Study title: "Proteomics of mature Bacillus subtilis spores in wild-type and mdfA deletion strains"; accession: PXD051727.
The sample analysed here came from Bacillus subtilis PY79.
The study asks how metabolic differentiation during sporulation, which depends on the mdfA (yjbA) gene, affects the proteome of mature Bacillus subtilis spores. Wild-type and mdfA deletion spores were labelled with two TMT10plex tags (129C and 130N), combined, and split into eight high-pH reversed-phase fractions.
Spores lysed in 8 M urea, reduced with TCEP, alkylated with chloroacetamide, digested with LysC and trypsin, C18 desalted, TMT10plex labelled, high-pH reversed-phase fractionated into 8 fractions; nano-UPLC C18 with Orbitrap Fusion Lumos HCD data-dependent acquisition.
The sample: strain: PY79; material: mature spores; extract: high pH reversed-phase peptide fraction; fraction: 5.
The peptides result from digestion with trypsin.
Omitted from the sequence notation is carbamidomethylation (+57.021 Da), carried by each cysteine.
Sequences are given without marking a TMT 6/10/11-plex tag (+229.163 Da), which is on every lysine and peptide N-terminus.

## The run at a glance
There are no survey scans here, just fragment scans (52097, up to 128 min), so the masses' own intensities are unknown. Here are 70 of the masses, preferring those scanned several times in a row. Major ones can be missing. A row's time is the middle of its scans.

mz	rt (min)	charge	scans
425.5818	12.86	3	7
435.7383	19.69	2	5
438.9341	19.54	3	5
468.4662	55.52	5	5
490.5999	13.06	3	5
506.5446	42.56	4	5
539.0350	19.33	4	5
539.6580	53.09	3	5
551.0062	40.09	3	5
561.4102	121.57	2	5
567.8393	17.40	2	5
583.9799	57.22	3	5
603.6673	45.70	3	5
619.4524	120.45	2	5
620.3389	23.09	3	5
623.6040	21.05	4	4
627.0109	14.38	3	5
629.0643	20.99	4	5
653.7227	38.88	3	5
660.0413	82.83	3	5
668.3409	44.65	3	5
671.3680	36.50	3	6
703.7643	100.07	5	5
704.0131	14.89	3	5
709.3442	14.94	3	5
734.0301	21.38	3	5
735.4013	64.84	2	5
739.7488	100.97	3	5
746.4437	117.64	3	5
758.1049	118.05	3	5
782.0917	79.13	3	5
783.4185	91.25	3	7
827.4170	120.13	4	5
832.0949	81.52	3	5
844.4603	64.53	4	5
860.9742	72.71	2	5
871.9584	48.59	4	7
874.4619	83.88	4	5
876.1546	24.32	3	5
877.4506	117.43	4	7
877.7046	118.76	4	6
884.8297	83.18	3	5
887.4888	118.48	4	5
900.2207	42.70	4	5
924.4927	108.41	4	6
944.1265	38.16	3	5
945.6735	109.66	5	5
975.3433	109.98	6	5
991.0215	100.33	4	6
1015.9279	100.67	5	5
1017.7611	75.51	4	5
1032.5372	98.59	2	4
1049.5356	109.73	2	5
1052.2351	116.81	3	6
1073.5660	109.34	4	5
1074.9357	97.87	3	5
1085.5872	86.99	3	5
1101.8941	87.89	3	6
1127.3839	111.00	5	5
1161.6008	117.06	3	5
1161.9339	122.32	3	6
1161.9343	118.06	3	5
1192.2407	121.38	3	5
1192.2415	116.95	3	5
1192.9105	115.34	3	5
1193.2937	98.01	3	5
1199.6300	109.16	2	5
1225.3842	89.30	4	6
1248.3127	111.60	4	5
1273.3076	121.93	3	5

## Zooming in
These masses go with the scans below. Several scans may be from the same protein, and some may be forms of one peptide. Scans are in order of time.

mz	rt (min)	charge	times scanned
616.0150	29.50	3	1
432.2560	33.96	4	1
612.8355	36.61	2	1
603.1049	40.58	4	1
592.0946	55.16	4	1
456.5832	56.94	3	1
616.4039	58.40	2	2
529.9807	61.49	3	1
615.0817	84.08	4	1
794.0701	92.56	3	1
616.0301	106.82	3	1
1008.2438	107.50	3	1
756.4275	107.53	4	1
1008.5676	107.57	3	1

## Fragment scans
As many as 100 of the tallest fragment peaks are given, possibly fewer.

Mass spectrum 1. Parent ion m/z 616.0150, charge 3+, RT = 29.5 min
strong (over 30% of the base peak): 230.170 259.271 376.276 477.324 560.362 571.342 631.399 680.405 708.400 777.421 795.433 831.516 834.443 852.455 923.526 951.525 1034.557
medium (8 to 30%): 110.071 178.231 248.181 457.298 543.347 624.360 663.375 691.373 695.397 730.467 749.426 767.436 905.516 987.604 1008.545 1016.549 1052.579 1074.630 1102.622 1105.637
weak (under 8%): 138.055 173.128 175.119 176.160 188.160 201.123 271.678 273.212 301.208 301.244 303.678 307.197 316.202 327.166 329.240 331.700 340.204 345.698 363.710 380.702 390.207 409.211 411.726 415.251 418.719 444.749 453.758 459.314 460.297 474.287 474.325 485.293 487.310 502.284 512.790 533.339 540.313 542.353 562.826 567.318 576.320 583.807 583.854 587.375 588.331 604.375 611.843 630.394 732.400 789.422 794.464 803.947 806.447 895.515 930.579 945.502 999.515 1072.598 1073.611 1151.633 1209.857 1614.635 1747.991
Fragment annotation:
y(1) +K	376.276
y(2) +T	477.324
y(3) +M(+15.99)	624.360
y(4) +A	695.397
y(5) +V	794.464
y(6) +T	895.515
b(1) +V	329.240
b(2) +Q	457.298
b(3) +N	571.342
b(4) +H	708.400
b(5) +S	795.433
b(6) +G	852.455
b(7) +V	951.525
b(8) +T	1052.579
b(9) +V	1151.633
b(9)++	576.320
b(10)++ +A	611.843
y(2)-H2O	459.314
y(2)-NH3	460.297
y(3)-CH4SO	560.362
y(3)-H2O++	303.678
y(4)-CH4SO	631.399
y(5)-CH4SO	730.467
y(6)-CH4SO	831.516
y(7)-CH4SO	930.579
y(8)-CH4SO	987.604
b(4)-NH3	691.373
b(4)-H2O++	345.698
b(5)-H2O	777.421
b(6)-H2O	834.443
b(8)-H2O	1034.557
b(9)-H2O++	567.318
a(1)	301.244
a(3)	543.347
a(4)	680.405
a(5)	767.436
a(7)	923.526
int VT-CO	173.128
int VT	201.123
imm. H	110.071
intact tag	230.170
Proposed peptide: VQNHSGVTVAM(+15.99)TK, 99%
From: Serine-protein kinase RsbW (rsbW, P17904)

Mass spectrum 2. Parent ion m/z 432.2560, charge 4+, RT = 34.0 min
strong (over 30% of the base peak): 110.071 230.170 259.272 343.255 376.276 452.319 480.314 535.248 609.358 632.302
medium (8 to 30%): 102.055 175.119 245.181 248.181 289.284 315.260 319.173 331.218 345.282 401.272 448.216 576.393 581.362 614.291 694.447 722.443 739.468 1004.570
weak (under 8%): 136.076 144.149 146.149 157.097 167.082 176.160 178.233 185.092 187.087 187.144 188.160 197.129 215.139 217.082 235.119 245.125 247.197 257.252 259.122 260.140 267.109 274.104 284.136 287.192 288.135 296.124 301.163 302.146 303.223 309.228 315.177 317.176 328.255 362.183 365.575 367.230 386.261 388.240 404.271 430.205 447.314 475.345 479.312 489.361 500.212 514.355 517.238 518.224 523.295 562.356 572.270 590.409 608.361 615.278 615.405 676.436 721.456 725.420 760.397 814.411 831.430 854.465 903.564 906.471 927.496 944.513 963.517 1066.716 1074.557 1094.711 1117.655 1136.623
Fragment annotation: none made
Proposed peptide: unidentified

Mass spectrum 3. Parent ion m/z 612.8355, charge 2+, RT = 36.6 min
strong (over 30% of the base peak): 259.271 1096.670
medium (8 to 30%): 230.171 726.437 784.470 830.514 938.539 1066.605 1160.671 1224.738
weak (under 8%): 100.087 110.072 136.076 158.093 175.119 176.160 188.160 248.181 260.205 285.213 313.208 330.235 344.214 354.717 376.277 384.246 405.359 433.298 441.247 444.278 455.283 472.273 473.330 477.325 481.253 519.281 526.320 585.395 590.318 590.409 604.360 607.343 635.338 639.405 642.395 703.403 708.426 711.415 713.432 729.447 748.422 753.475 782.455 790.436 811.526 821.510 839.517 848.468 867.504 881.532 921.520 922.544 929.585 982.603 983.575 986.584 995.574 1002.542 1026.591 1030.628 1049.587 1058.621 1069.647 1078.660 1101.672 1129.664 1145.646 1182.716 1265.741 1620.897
Fragment annotation:
y(1) +R	175.119
y(8)	848.468
b(3) +M(+15.99)AA	519.281
b(4) +A	590.318
b(5) +I	703.403
b(6) +S	790.436
y(1)-NH3	158.093
y(6)-CH4SO	642.395
y(7)-CH4SO	713.432
y(8)-CH4SO	784.470
b(2)-CH4SO	384.246
b(3)-CH4SO	455.283
b(4)-CH4SO	526.320
b(5)-CH4SO	639.405
b(6)-CH4SO	726.437
b(7)-CH4SO	839.517
intact tag	230.171
Proposed peptide: M(+15.99)AAAISLM(+15.99)R, 90%
From: Uncharacterized protein SkfG (skfG, O31429)

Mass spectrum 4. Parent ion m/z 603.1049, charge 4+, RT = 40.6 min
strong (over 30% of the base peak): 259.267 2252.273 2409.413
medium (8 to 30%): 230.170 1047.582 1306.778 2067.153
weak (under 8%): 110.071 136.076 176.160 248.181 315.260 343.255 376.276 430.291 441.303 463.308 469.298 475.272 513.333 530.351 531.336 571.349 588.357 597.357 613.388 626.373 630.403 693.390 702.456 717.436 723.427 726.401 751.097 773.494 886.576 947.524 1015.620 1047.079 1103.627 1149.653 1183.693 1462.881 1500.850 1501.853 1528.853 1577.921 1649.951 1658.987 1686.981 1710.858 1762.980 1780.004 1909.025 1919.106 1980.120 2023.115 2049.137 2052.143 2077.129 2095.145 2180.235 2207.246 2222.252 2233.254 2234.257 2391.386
Fragment annotation:
y(1) +K	376.276
y(2) +S	463.308
y(3) +Y	626.373
y(4) +P	723.427
y(7) +PKE	1306.778
y(8) +R	1462.881
y(11) +STE	1780.004
y(13) +TV	1980.120
y(14) +S	2067.153
b(1) +I	343.255
b(2) +S	430.291
b(3) +T	531.336
b(4) +V	630.403
b(5) +S	717.436
b(7) +TE	947.524
b(8) +R	1103.627
b(11) +PKE	1686.981
y(11)-NH3	1762.980
y(14)-H2O	2049.137
a(1)	315.260
a(11)	1658.987
p	2409.413
imm. Y	136.076
intact tag	230.170
Proposed peptide: ISTVSTERPKEPYSK, 99%
From: N-acetylglucosamine-6-phosphate deacetylase (nagA, O34450)

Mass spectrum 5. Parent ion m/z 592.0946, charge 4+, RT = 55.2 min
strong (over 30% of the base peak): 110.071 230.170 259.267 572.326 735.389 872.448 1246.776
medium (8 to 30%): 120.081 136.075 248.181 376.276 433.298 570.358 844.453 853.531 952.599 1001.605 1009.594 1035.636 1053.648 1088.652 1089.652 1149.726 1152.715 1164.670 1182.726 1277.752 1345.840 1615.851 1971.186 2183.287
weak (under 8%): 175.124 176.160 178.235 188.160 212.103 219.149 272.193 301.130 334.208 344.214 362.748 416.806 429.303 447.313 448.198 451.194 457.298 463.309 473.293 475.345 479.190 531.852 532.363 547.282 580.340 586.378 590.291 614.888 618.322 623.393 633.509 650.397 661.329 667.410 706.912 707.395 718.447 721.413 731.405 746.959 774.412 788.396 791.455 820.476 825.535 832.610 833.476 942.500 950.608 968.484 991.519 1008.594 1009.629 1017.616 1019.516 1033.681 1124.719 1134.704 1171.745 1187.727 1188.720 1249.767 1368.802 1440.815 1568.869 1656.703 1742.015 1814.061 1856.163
Fragment annotation:
y(1) +K	376.276
y(3) +VK	832.610
y(3)++	416.806
y(5)++ +TE	531.852
y(6) +S	1149.726
y(7) +P	1246.776
y(8) +V	1345.840
y(9)++ +F	746.959
b(1) +N	344.214
b(2) +I	457.298
b(3) +D	572.326
b(4) +Y	735.389
b(5) +H	872.448
b(6) +F	1019.516
y(7)-H2O++	614.888
a(2)	429.303
a(4)	707.395
a(5)	844.453
a(6)	991.519
int YHF	448.198
int EVK	586.378
imm. H	110.071
imm. F	120.081
imm. Y	136.075
intact tag	230.170
Proposed peptide: NIDYHFVPSTEVKK isolated at M+1, 98%
From: Uncharacterized glycosyltransferase YkoN (ykoN, C0SPB9)

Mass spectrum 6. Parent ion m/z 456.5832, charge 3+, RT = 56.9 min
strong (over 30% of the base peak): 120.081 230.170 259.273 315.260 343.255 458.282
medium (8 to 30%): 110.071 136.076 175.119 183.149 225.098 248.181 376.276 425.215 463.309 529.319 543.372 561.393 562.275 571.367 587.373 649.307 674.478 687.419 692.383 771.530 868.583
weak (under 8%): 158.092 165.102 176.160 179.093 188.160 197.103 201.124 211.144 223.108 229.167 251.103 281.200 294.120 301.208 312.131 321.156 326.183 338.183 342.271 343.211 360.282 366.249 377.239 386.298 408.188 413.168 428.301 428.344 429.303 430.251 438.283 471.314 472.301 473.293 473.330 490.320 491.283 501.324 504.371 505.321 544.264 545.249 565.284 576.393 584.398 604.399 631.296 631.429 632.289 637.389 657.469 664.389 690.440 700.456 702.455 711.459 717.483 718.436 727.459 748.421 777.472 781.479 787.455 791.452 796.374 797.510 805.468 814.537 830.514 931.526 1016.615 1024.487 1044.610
Fragment annotation:
y(1) +R	175.119
y(2) +Y	338.183
y(3) +S	425.215
y(4) +H	562.275
y(5) +S	649.307
y(6) +F	796.374
y(8) +DI	1024.487
b(1) +I	343.255
b(2) +D	458.282
b(3) +I	571.367
b(4) +F	718.436
b(5) +S	805.468
y(1)-NH3	158.092
y(2)-NH3	321.156
y(3)-NH3	408.188
y(4)-H2O	544.264
y(4)-NH3	545.249
y(5)-H2O	631.296
b(5)-H2O	787.455
a(1)	315.260
a(3)	543.372
a(4)	690.440
a(5)	777.472
int SH-CO	197.103
int SY-CO	223.108
int SH	225.098
int SY	251.103
int SHS-H2O	294.120
int SHS	312.131
imm. H	110.071
imm. F	120.081
imm. Y	136.076
intact tag	230.170
Proposed peptide: IDIFSHSYR isolated at M+1, 99%
From: Uncharacterized glycosyltransferase YkoN (ykoN, C0SPB9)

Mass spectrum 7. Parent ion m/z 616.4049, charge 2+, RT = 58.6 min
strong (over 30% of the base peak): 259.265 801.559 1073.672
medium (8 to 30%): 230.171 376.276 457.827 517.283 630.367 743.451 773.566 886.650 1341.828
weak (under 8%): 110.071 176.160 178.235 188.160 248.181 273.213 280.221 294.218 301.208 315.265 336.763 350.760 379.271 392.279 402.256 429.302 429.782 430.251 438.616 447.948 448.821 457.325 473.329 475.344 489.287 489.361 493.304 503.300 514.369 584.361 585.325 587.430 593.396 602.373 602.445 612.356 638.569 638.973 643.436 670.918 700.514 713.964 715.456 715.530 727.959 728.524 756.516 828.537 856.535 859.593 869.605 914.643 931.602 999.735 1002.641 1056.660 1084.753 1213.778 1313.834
Fragment annotation:
y(1) +K	376.276
y(2) +I	489.361
y(3) +L	602.445
y(4) +L	715.530
y(6) +ES	931.602
b(1) +A	301.208
b(2) +E	430.251
b(3) +S	517.283
b(4) +L	630.367
b(5) +L	743.451
b(6) +I	856.535
b(4)-H2O	612.356
a(1)	273.213
a(2)	402.256
a(3)	489.287
a(4)	602.373
a(5)	715.456
a(6)	828.537
intact tag	230.171
Proposed peptide: AESLLIK, 99%
From: N-acetylglucosamine-6-phosphate deacetylase (nagA, O34450)

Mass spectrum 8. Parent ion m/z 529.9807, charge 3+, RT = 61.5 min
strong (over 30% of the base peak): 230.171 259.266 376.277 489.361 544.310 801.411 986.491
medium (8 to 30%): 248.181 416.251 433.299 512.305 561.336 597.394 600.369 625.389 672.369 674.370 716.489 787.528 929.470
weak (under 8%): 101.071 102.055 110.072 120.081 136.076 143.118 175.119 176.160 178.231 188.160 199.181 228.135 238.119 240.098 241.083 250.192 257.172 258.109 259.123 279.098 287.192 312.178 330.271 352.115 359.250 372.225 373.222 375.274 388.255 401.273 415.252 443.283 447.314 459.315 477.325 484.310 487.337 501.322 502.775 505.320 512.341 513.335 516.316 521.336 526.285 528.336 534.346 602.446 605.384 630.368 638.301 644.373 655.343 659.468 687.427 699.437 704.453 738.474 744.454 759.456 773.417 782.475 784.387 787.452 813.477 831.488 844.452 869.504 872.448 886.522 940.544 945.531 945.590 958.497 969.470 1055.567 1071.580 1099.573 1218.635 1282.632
Fragment annotation:
y(1) +K	376.277
y(2) +I	489.361
y(3) +L	602.446
y(4) +G	659.468
y(5) +G	716.489
y(6) +A	787.528
b(1) +W	416.251
b(2) +Q	544.310
b(3) +Q	672.369
b(4) +E	801.411
b(5) +A	872.448
b(6) +G	929.470
b(7) +G	986.491
b(8) +L	1099.573
y(1)-NH3	359.250
b(3)-NH3	655.343
b(4)-NH3	784.387
b(7)-NH3	969.470
a(1)	388.255
a(2)	516.316
a(3)	644.373
a(4)	773.417
a(5)	844.452
a(7)	958.497
a(8)	1071.580
int GGL	228.135
int QE-H2O	240.098
int QE	258.109
imm. Q	101.071
imm. E	102.055
intact tag	230.171
Proposed peptide: WQQEAGGLIK, 99%
From: N-acetylglucosamine-6-phosphate deacetylase (nagA, O34450)

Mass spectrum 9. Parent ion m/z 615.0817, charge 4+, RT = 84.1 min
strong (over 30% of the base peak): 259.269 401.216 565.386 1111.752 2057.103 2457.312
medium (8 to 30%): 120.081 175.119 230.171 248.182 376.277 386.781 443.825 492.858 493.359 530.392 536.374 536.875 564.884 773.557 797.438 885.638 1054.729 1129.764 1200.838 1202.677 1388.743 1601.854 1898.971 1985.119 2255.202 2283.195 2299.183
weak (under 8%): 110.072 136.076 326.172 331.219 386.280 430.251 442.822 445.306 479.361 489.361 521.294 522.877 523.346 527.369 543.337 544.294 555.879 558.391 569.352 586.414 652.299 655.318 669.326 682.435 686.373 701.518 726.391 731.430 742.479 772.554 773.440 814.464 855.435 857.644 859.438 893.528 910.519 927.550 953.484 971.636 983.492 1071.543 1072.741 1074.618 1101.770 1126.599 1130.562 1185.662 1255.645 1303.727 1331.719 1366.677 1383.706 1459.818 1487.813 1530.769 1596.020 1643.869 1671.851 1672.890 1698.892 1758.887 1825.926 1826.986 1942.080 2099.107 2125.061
Fragment annotation:
y(1) +R	175.119
y(3) +PE	401.216
y(10)	1126.599
y(11) +E	1255.645
y(12) +Q	1383.706
y(13) +F	1530.769
y(14) +I	1643.869
y(15) +D	1758.887
y(18) +AIR	2099.107
b(2) +EA	430.251
b(3) +I	543.337
b(5) +RD	814.464
b(6) +I	927.550
b(7) +F	1074.618
b(8) +Q	1202.677
b(9) +E	1331.719
b(10) +G	1388.743
b(11) +V	1487.813
b(12) +N	1601.854
b(13) +A	1672.890
b(15) +LR	1942.080
b(16) +D	2057.103
b(16)+++	686.373
b(18) +PE	2283.195
y(5)-NH3	655.318
y(8)-NH3	953.484
y(12)-NH3	1366.677
b(5)-NH3	797.438
b(6)-NH3	910.519
a(1)	331.219
a(9)	1303.727
a(11)	1459.818
a(18)	2255.202
p	2457.312
imm. F	120.081
intact tag	230.171
Proposed peptide: EAIRDIFQEGVNALRDPER, 99%
From: Uncharacterized HTH-type transcriptional regulator YezE (yezE, Q7WY76)

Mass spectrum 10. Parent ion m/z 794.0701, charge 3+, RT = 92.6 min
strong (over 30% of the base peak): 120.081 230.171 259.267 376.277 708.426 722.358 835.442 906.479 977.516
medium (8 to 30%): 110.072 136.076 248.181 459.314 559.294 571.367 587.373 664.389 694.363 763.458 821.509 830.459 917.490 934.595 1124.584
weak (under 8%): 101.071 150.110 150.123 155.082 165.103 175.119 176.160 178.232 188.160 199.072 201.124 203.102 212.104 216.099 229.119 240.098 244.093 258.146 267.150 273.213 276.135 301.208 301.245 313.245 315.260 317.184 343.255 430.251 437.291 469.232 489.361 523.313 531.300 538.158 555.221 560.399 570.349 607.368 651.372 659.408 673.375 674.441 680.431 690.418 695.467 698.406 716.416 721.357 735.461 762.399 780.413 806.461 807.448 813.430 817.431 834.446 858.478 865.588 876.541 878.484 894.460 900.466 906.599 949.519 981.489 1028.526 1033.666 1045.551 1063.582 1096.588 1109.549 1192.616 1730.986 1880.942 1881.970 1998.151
Fragment annotation:
y(1) +K	376.277
y(2) +M(+15.99)	523.313
y(3) +Q	651.372
y(4) +E	780.413
y(5) +N	894.460
y(6) +S	981.489
y(7) +Q	1109.549
b(1) +A	301.208
b(2) +E	430.251
b(3) +E	559.294
b(4) +Y	722.358
b(5) +I	835.442
b(6) +A	906.479
b(7) +A	977.516
b(8) +F	1124.584
y(2)-CH4SO	459.314
y(3)-CH4SO	587.373
y(4)-CH4SO	716.416
y(4)-H2O	762.399
y(5)-CH4SO	830.459
y(6)-CH4SO	917.490
y(7)-CH4SO	1045.551
y(8)-CH4SO	1192.616
b(5)-H2O	817.431
a(1)	273.213
a(3)	531.300
a(4)	694.363
a(5)	807.448
a(6)	878.484
a(7)	949.519
a(8)	1096.588
int QS	216.099
int NE	244.093
int FQ	276.135
imm. Q	101.071
imm. F	120.081
imm. Y	136.076
intact tag	230.171
Proposed peptide: AEEYIAAFFQSNEQM(+15.99)K, 99%
From: Uncharacterized glycosyltransferase YkoN (ykoN, C0SPB9)

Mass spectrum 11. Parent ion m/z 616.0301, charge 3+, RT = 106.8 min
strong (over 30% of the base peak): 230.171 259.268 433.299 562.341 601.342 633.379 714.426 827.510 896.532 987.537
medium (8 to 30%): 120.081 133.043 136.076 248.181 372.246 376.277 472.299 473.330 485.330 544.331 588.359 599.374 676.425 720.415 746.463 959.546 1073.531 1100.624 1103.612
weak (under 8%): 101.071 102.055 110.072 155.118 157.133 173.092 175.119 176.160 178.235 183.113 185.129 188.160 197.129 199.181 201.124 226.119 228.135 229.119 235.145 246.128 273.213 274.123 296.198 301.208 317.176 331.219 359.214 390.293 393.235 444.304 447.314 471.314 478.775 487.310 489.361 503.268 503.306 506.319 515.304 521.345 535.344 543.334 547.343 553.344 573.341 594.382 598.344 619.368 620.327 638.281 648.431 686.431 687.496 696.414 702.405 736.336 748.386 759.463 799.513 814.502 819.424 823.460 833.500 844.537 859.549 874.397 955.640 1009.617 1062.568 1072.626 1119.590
Fragment annotation:
y(1) +K	376.277
y(2) +G	433.299
y(3) +E	562.341
y(4) +A	633.379
y(5) +I	746.463
y(6) +L	859.549
b(1) +E	359.214
b(2) +L	472.299
b(3) +E	601.342
b(4) +I	714.426
b(5) +L	827.510
b(6) +C	987.537
b(7) +L	1100.624
y(3)-H2O	544.331
b(4)-H2O	696.414
a(1)	331.219
a(2)	444.304
a(3)	573.341
a(4)	686.431
a(5)	799.513
a(6)	959.546
a(7)	1072.626
int IA-CO	157.133
int IA	185.129
int LC-CO	246.128
int LC	274.123
imm. E	102.055
imm. C(cam)	133.043
intact tag	230.171
Proposed peptide: ELEILCLIAEGK, 99%
From: Transcriptional regulatory protein LiaR (liaR, O32197)

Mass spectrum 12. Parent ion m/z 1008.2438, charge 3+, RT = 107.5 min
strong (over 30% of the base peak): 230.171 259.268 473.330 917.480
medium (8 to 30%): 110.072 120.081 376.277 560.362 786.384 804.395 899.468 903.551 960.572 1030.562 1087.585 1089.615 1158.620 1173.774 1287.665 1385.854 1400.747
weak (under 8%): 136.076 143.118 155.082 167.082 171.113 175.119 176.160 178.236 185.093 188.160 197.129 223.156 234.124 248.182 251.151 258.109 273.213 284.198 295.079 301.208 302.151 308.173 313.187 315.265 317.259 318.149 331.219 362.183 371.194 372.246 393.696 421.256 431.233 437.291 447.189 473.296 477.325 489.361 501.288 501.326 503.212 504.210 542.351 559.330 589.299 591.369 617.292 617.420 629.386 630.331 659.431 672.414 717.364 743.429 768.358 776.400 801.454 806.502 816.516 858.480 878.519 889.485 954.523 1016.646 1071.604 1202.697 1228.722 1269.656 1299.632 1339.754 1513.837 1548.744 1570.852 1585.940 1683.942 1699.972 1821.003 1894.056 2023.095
Fragment annotation:
y(1) +K	376.277
y(2) +P	473.330
y(3) +S	560.362
y(4) +V	659.431
y(5) +F	806.502
y(6) +P	903.551
y(7) +G	960.572
y(8) +E	1089.615
y(9) +L	1202.697
y(10) +H	1339.754
b(1) +A	301.208
b(2) +A	372.246
b(3) +E	501.288
b(4) +E	630.331
b(5) +S	717.364
b(6) +S	804.395
b(7) +L	917.480
b(8) +L	1030.562
b(9) +G	1087.585
b(10) +A	1158.620
b(11) +E	1287.665
b(12) +L	1400.747
b(13) +L	1513.837
b(14) +G	1570.852
b(15) +I	1683.942
b(16) +H	1821.003
y(3)-H2O	542.351
y(8)-H2O	1071.604
b(6)-H2O	786.384
b(7)-H2O	899.468
b(11)-H2O	1269.656
a(1)	273.213
a(3)	473.296
a(6)	776.400
a(7)	889.485
int LG-CO	143.118
int GP	155.082
int SP-H2O	167.082
int LG	171.113
int SP	185.093
int IH-CO	223.156
int IH	251.151
int GAE	258.109
int LLG	284.198
int GPF	302.151
int GIH	308.173
int LGAE	371.194
int LGIH	421.256
int PFVS	431.233
imm. H	110.072
imm. F	120.081
intact tag	230.171
Proposed peptide: AAEESSLLGAELLGIHLEGPFVSPK, 90%
From: N-acetylglucosamine-6-phosphate deacetylase (nagA, O34450)

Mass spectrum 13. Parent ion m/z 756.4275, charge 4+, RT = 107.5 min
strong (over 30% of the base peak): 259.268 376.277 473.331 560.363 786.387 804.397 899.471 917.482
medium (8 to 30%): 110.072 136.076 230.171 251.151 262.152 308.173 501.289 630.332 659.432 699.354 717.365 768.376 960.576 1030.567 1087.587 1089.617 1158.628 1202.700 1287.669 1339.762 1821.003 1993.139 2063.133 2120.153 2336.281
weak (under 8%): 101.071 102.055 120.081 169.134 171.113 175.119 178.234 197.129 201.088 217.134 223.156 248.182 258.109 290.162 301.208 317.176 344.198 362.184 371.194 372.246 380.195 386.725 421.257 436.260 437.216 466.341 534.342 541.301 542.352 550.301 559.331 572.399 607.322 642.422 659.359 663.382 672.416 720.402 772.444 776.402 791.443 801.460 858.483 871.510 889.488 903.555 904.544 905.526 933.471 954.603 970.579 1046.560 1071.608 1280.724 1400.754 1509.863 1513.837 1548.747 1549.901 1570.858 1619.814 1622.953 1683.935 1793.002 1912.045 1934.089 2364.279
Same neutral mass as scan 12, at another charge and at about the same time. Recurring here: scan 12's y(2), y(3), y(4), y(6), y(7), y(8), y(9) and y(10).
Fragment annotation:
y(1) +K	376.277
y(2) +P	473.331
y(3) +S	560.363
y(4) +V	659.432
y(6) +PF	903.555
y(7) +G	960.576
y(8) +E	1089.617
y(9) +L	1202.700
y(10) +H	1339.762
y(12) +GI	1509.863
y(13) +L	1622.953
y(17)	1993.139
b(1) +A	301.208
b(2) +A	372.246
b(3) +E	501.289
b(4) +E	630.332
b(5) +S	717.365
b(6) +S	804.397
b(7) +L	917.482
b(8) +L	1030.567
b(9) +G	1087.587
b(10) +A	1158.628
b(11) +E	1287.669
b(12) +L	1400.754
b(13) +L	1513.837
b(14) +G	1570.858
b(15) +I	1683.935
b(16) +H	1821.003
b(17) +L	1934.089
b(18) +E	2063.133
b(19) +G	2120.153
b(21) +PF	2364.279
y(3)-H2O	542.352
y(8)-H2O	1071.608
b(5)-H2O	699.354
b(6)-H2O	786.387
b(7)-H2O	899.471
a(6)	776.402
a(7)	889.488
a(16)	1793.002
a(21)	2336.281
int LG	171.113
int AE	201.088
int IH-CO	223.156
int IH	251.151
int GAE	258.109
int GIH	308.173
int PFV	344.198
int HLE-H2O	362.184
int LGAE	371.194
int HLE	380.195
int LGIH	421.257
int HLEG	437.216
imm. E	102.055
imm. H	110.072
imm. F	120.081
intact tag	230.171
Proposed peptide: AAEESSLLGAELLGIHLEGPFVSPK, 99%
From: N-acetylglucosamine-6-phosphate deacetylase (nagA, O34450)

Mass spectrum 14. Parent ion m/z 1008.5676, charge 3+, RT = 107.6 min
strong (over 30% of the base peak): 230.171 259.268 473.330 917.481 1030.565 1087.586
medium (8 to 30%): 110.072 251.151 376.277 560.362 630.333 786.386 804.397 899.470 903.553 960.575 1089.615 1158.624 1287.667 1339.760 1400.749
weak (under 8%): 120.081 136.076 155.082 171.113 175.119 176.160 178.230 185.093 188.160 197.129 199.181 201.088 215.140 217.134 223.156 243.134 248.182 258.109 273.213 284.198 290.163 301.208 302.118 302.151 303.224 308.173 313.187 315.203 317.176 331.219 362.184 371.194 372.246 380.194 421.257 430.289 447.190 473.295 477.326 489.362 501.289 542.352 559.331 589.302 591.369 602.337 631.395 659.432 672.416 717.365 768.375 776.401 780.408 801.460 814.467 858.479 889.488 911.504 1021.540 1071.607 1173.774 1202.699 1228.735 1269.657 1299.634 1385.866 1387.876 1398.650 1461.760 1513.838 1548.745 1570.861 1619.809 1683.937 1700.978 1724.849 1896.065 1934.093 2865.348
Fragment annotation:
y(1) +K	376.277
y(2) +P	473.330
y(3) +S	560.362
y(4) +V	659.432
y(6) +PF	903.553
y(7) +G	960.575
y(8) +E	1089.615
y(9) +L	1202.699
y(10) +H	1339.760
b(1) +A	301.208
b(2) +A	372.246
b(3) +E	501.289
b(4) +E	630.333
b(5) +S	717.365
b(6) +S	804.397
b(7) +L	917.481
b(8) +L	1030.565
b(9) +G	1087.586
b(10) +A	1158.624
b(11) +E	1287.667
b(12) +L	1400.749
b(13) +L	1513.838
b(14) +G	1570.861
b(15) +I	1683.937
b(17) +HL	1934.093
y(3)-H2O	542.352
y(8)-H2O	1071.607
b(6)-H2O	786.386
b(7)-H2O	899.470
b(11)-H2O	1269.657
a(1)	273.213
a(3)	473.295
a(4)	602.337
a(6)	776.401
a(7)	889.488
int GP	155.082
int LG	171.113
int SP	185.093
int AE	201.088
int EL-CO	215.140
int IH-CO	223.156
int EL	243.134
int IH	251.151
int GAE	258.109
int LLG	284.198
int GPF	302.151
int GIH	308.173
int HLE-H2O	362.184
int LGAE	371.194
int HLE	380.194
int LGIH	421.257
imm. H	110.072
imm. F	120.081
intact tag	230.171
Proposed peptide: AAEESSLLGAELLGIHLEGPFVSPK isolated at M+1, 99%
From: N-acetylglucosamine-6-phosphate deacetylase (nagA, O34450)

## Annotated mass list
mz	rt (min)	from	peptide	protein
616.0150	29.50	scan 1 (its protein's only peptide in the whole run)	VQNHSGVTVAM(+15.99)TK	rsbW (rests on one peptide)
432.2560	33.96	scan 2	no label	-
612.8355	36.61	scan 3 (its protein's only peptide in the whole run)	M(+15.99)AAAISLM(+15.99)R	skfG (rests on one peptide)
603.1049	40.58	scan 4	ISTVSTERPKEPYSK	nagA
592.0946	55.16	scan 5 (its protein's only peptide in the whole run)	NIDYHFVPSTEVKK isolated at M+1	ykoN (rests on one peptide)
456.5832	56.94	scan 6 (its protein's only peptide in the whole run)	IDIFSHSYR isolated at M+1	ykoN (rests on one peptide)
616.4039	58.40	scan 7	AESLLIK	nagA
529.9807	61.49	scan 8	WQQEAGGLIK	nagA
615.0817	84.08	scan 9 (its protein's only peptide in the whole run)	EAIRDIFQEGVNALRDPER	yezE (rests on one peptide)
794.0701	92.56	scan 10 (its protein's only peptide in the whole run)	AEEYIAAFFQSNEQM(+15.99)K	ykoN (rests on one peptide)
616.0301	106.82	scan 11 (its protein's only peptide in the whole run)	ELEILCLIAEGK	liaR (rests on one peptide)
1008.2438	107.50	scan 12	AAEESSLLGAELLGIHLEGPFVSPK	nagA
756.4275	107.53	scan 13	AAEESSLLGAELLGIHLEGPFVSPK	nagA
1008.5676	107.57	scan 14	AAEESSLLGAELLGIHLEGPFVSPK isolated at M+1	nagA

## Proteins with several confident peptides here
- Scans 4, 7, 8, 12, 13 and 14: 4 peptides of N-acetylglucosamine-6-phosphate deacetylase (nagA, O34450). These scans cover residues 2-8, 31-45, 119-143 and 164-173 of its 396 residues.
- Scans 5, 6 and 10: 3 peptides of Uncharacterized glycosyltransferase YkoN (ykoN, C0SPB9). These scans cover residues 37-45, 147-160 and 323-338 of its 373 residues.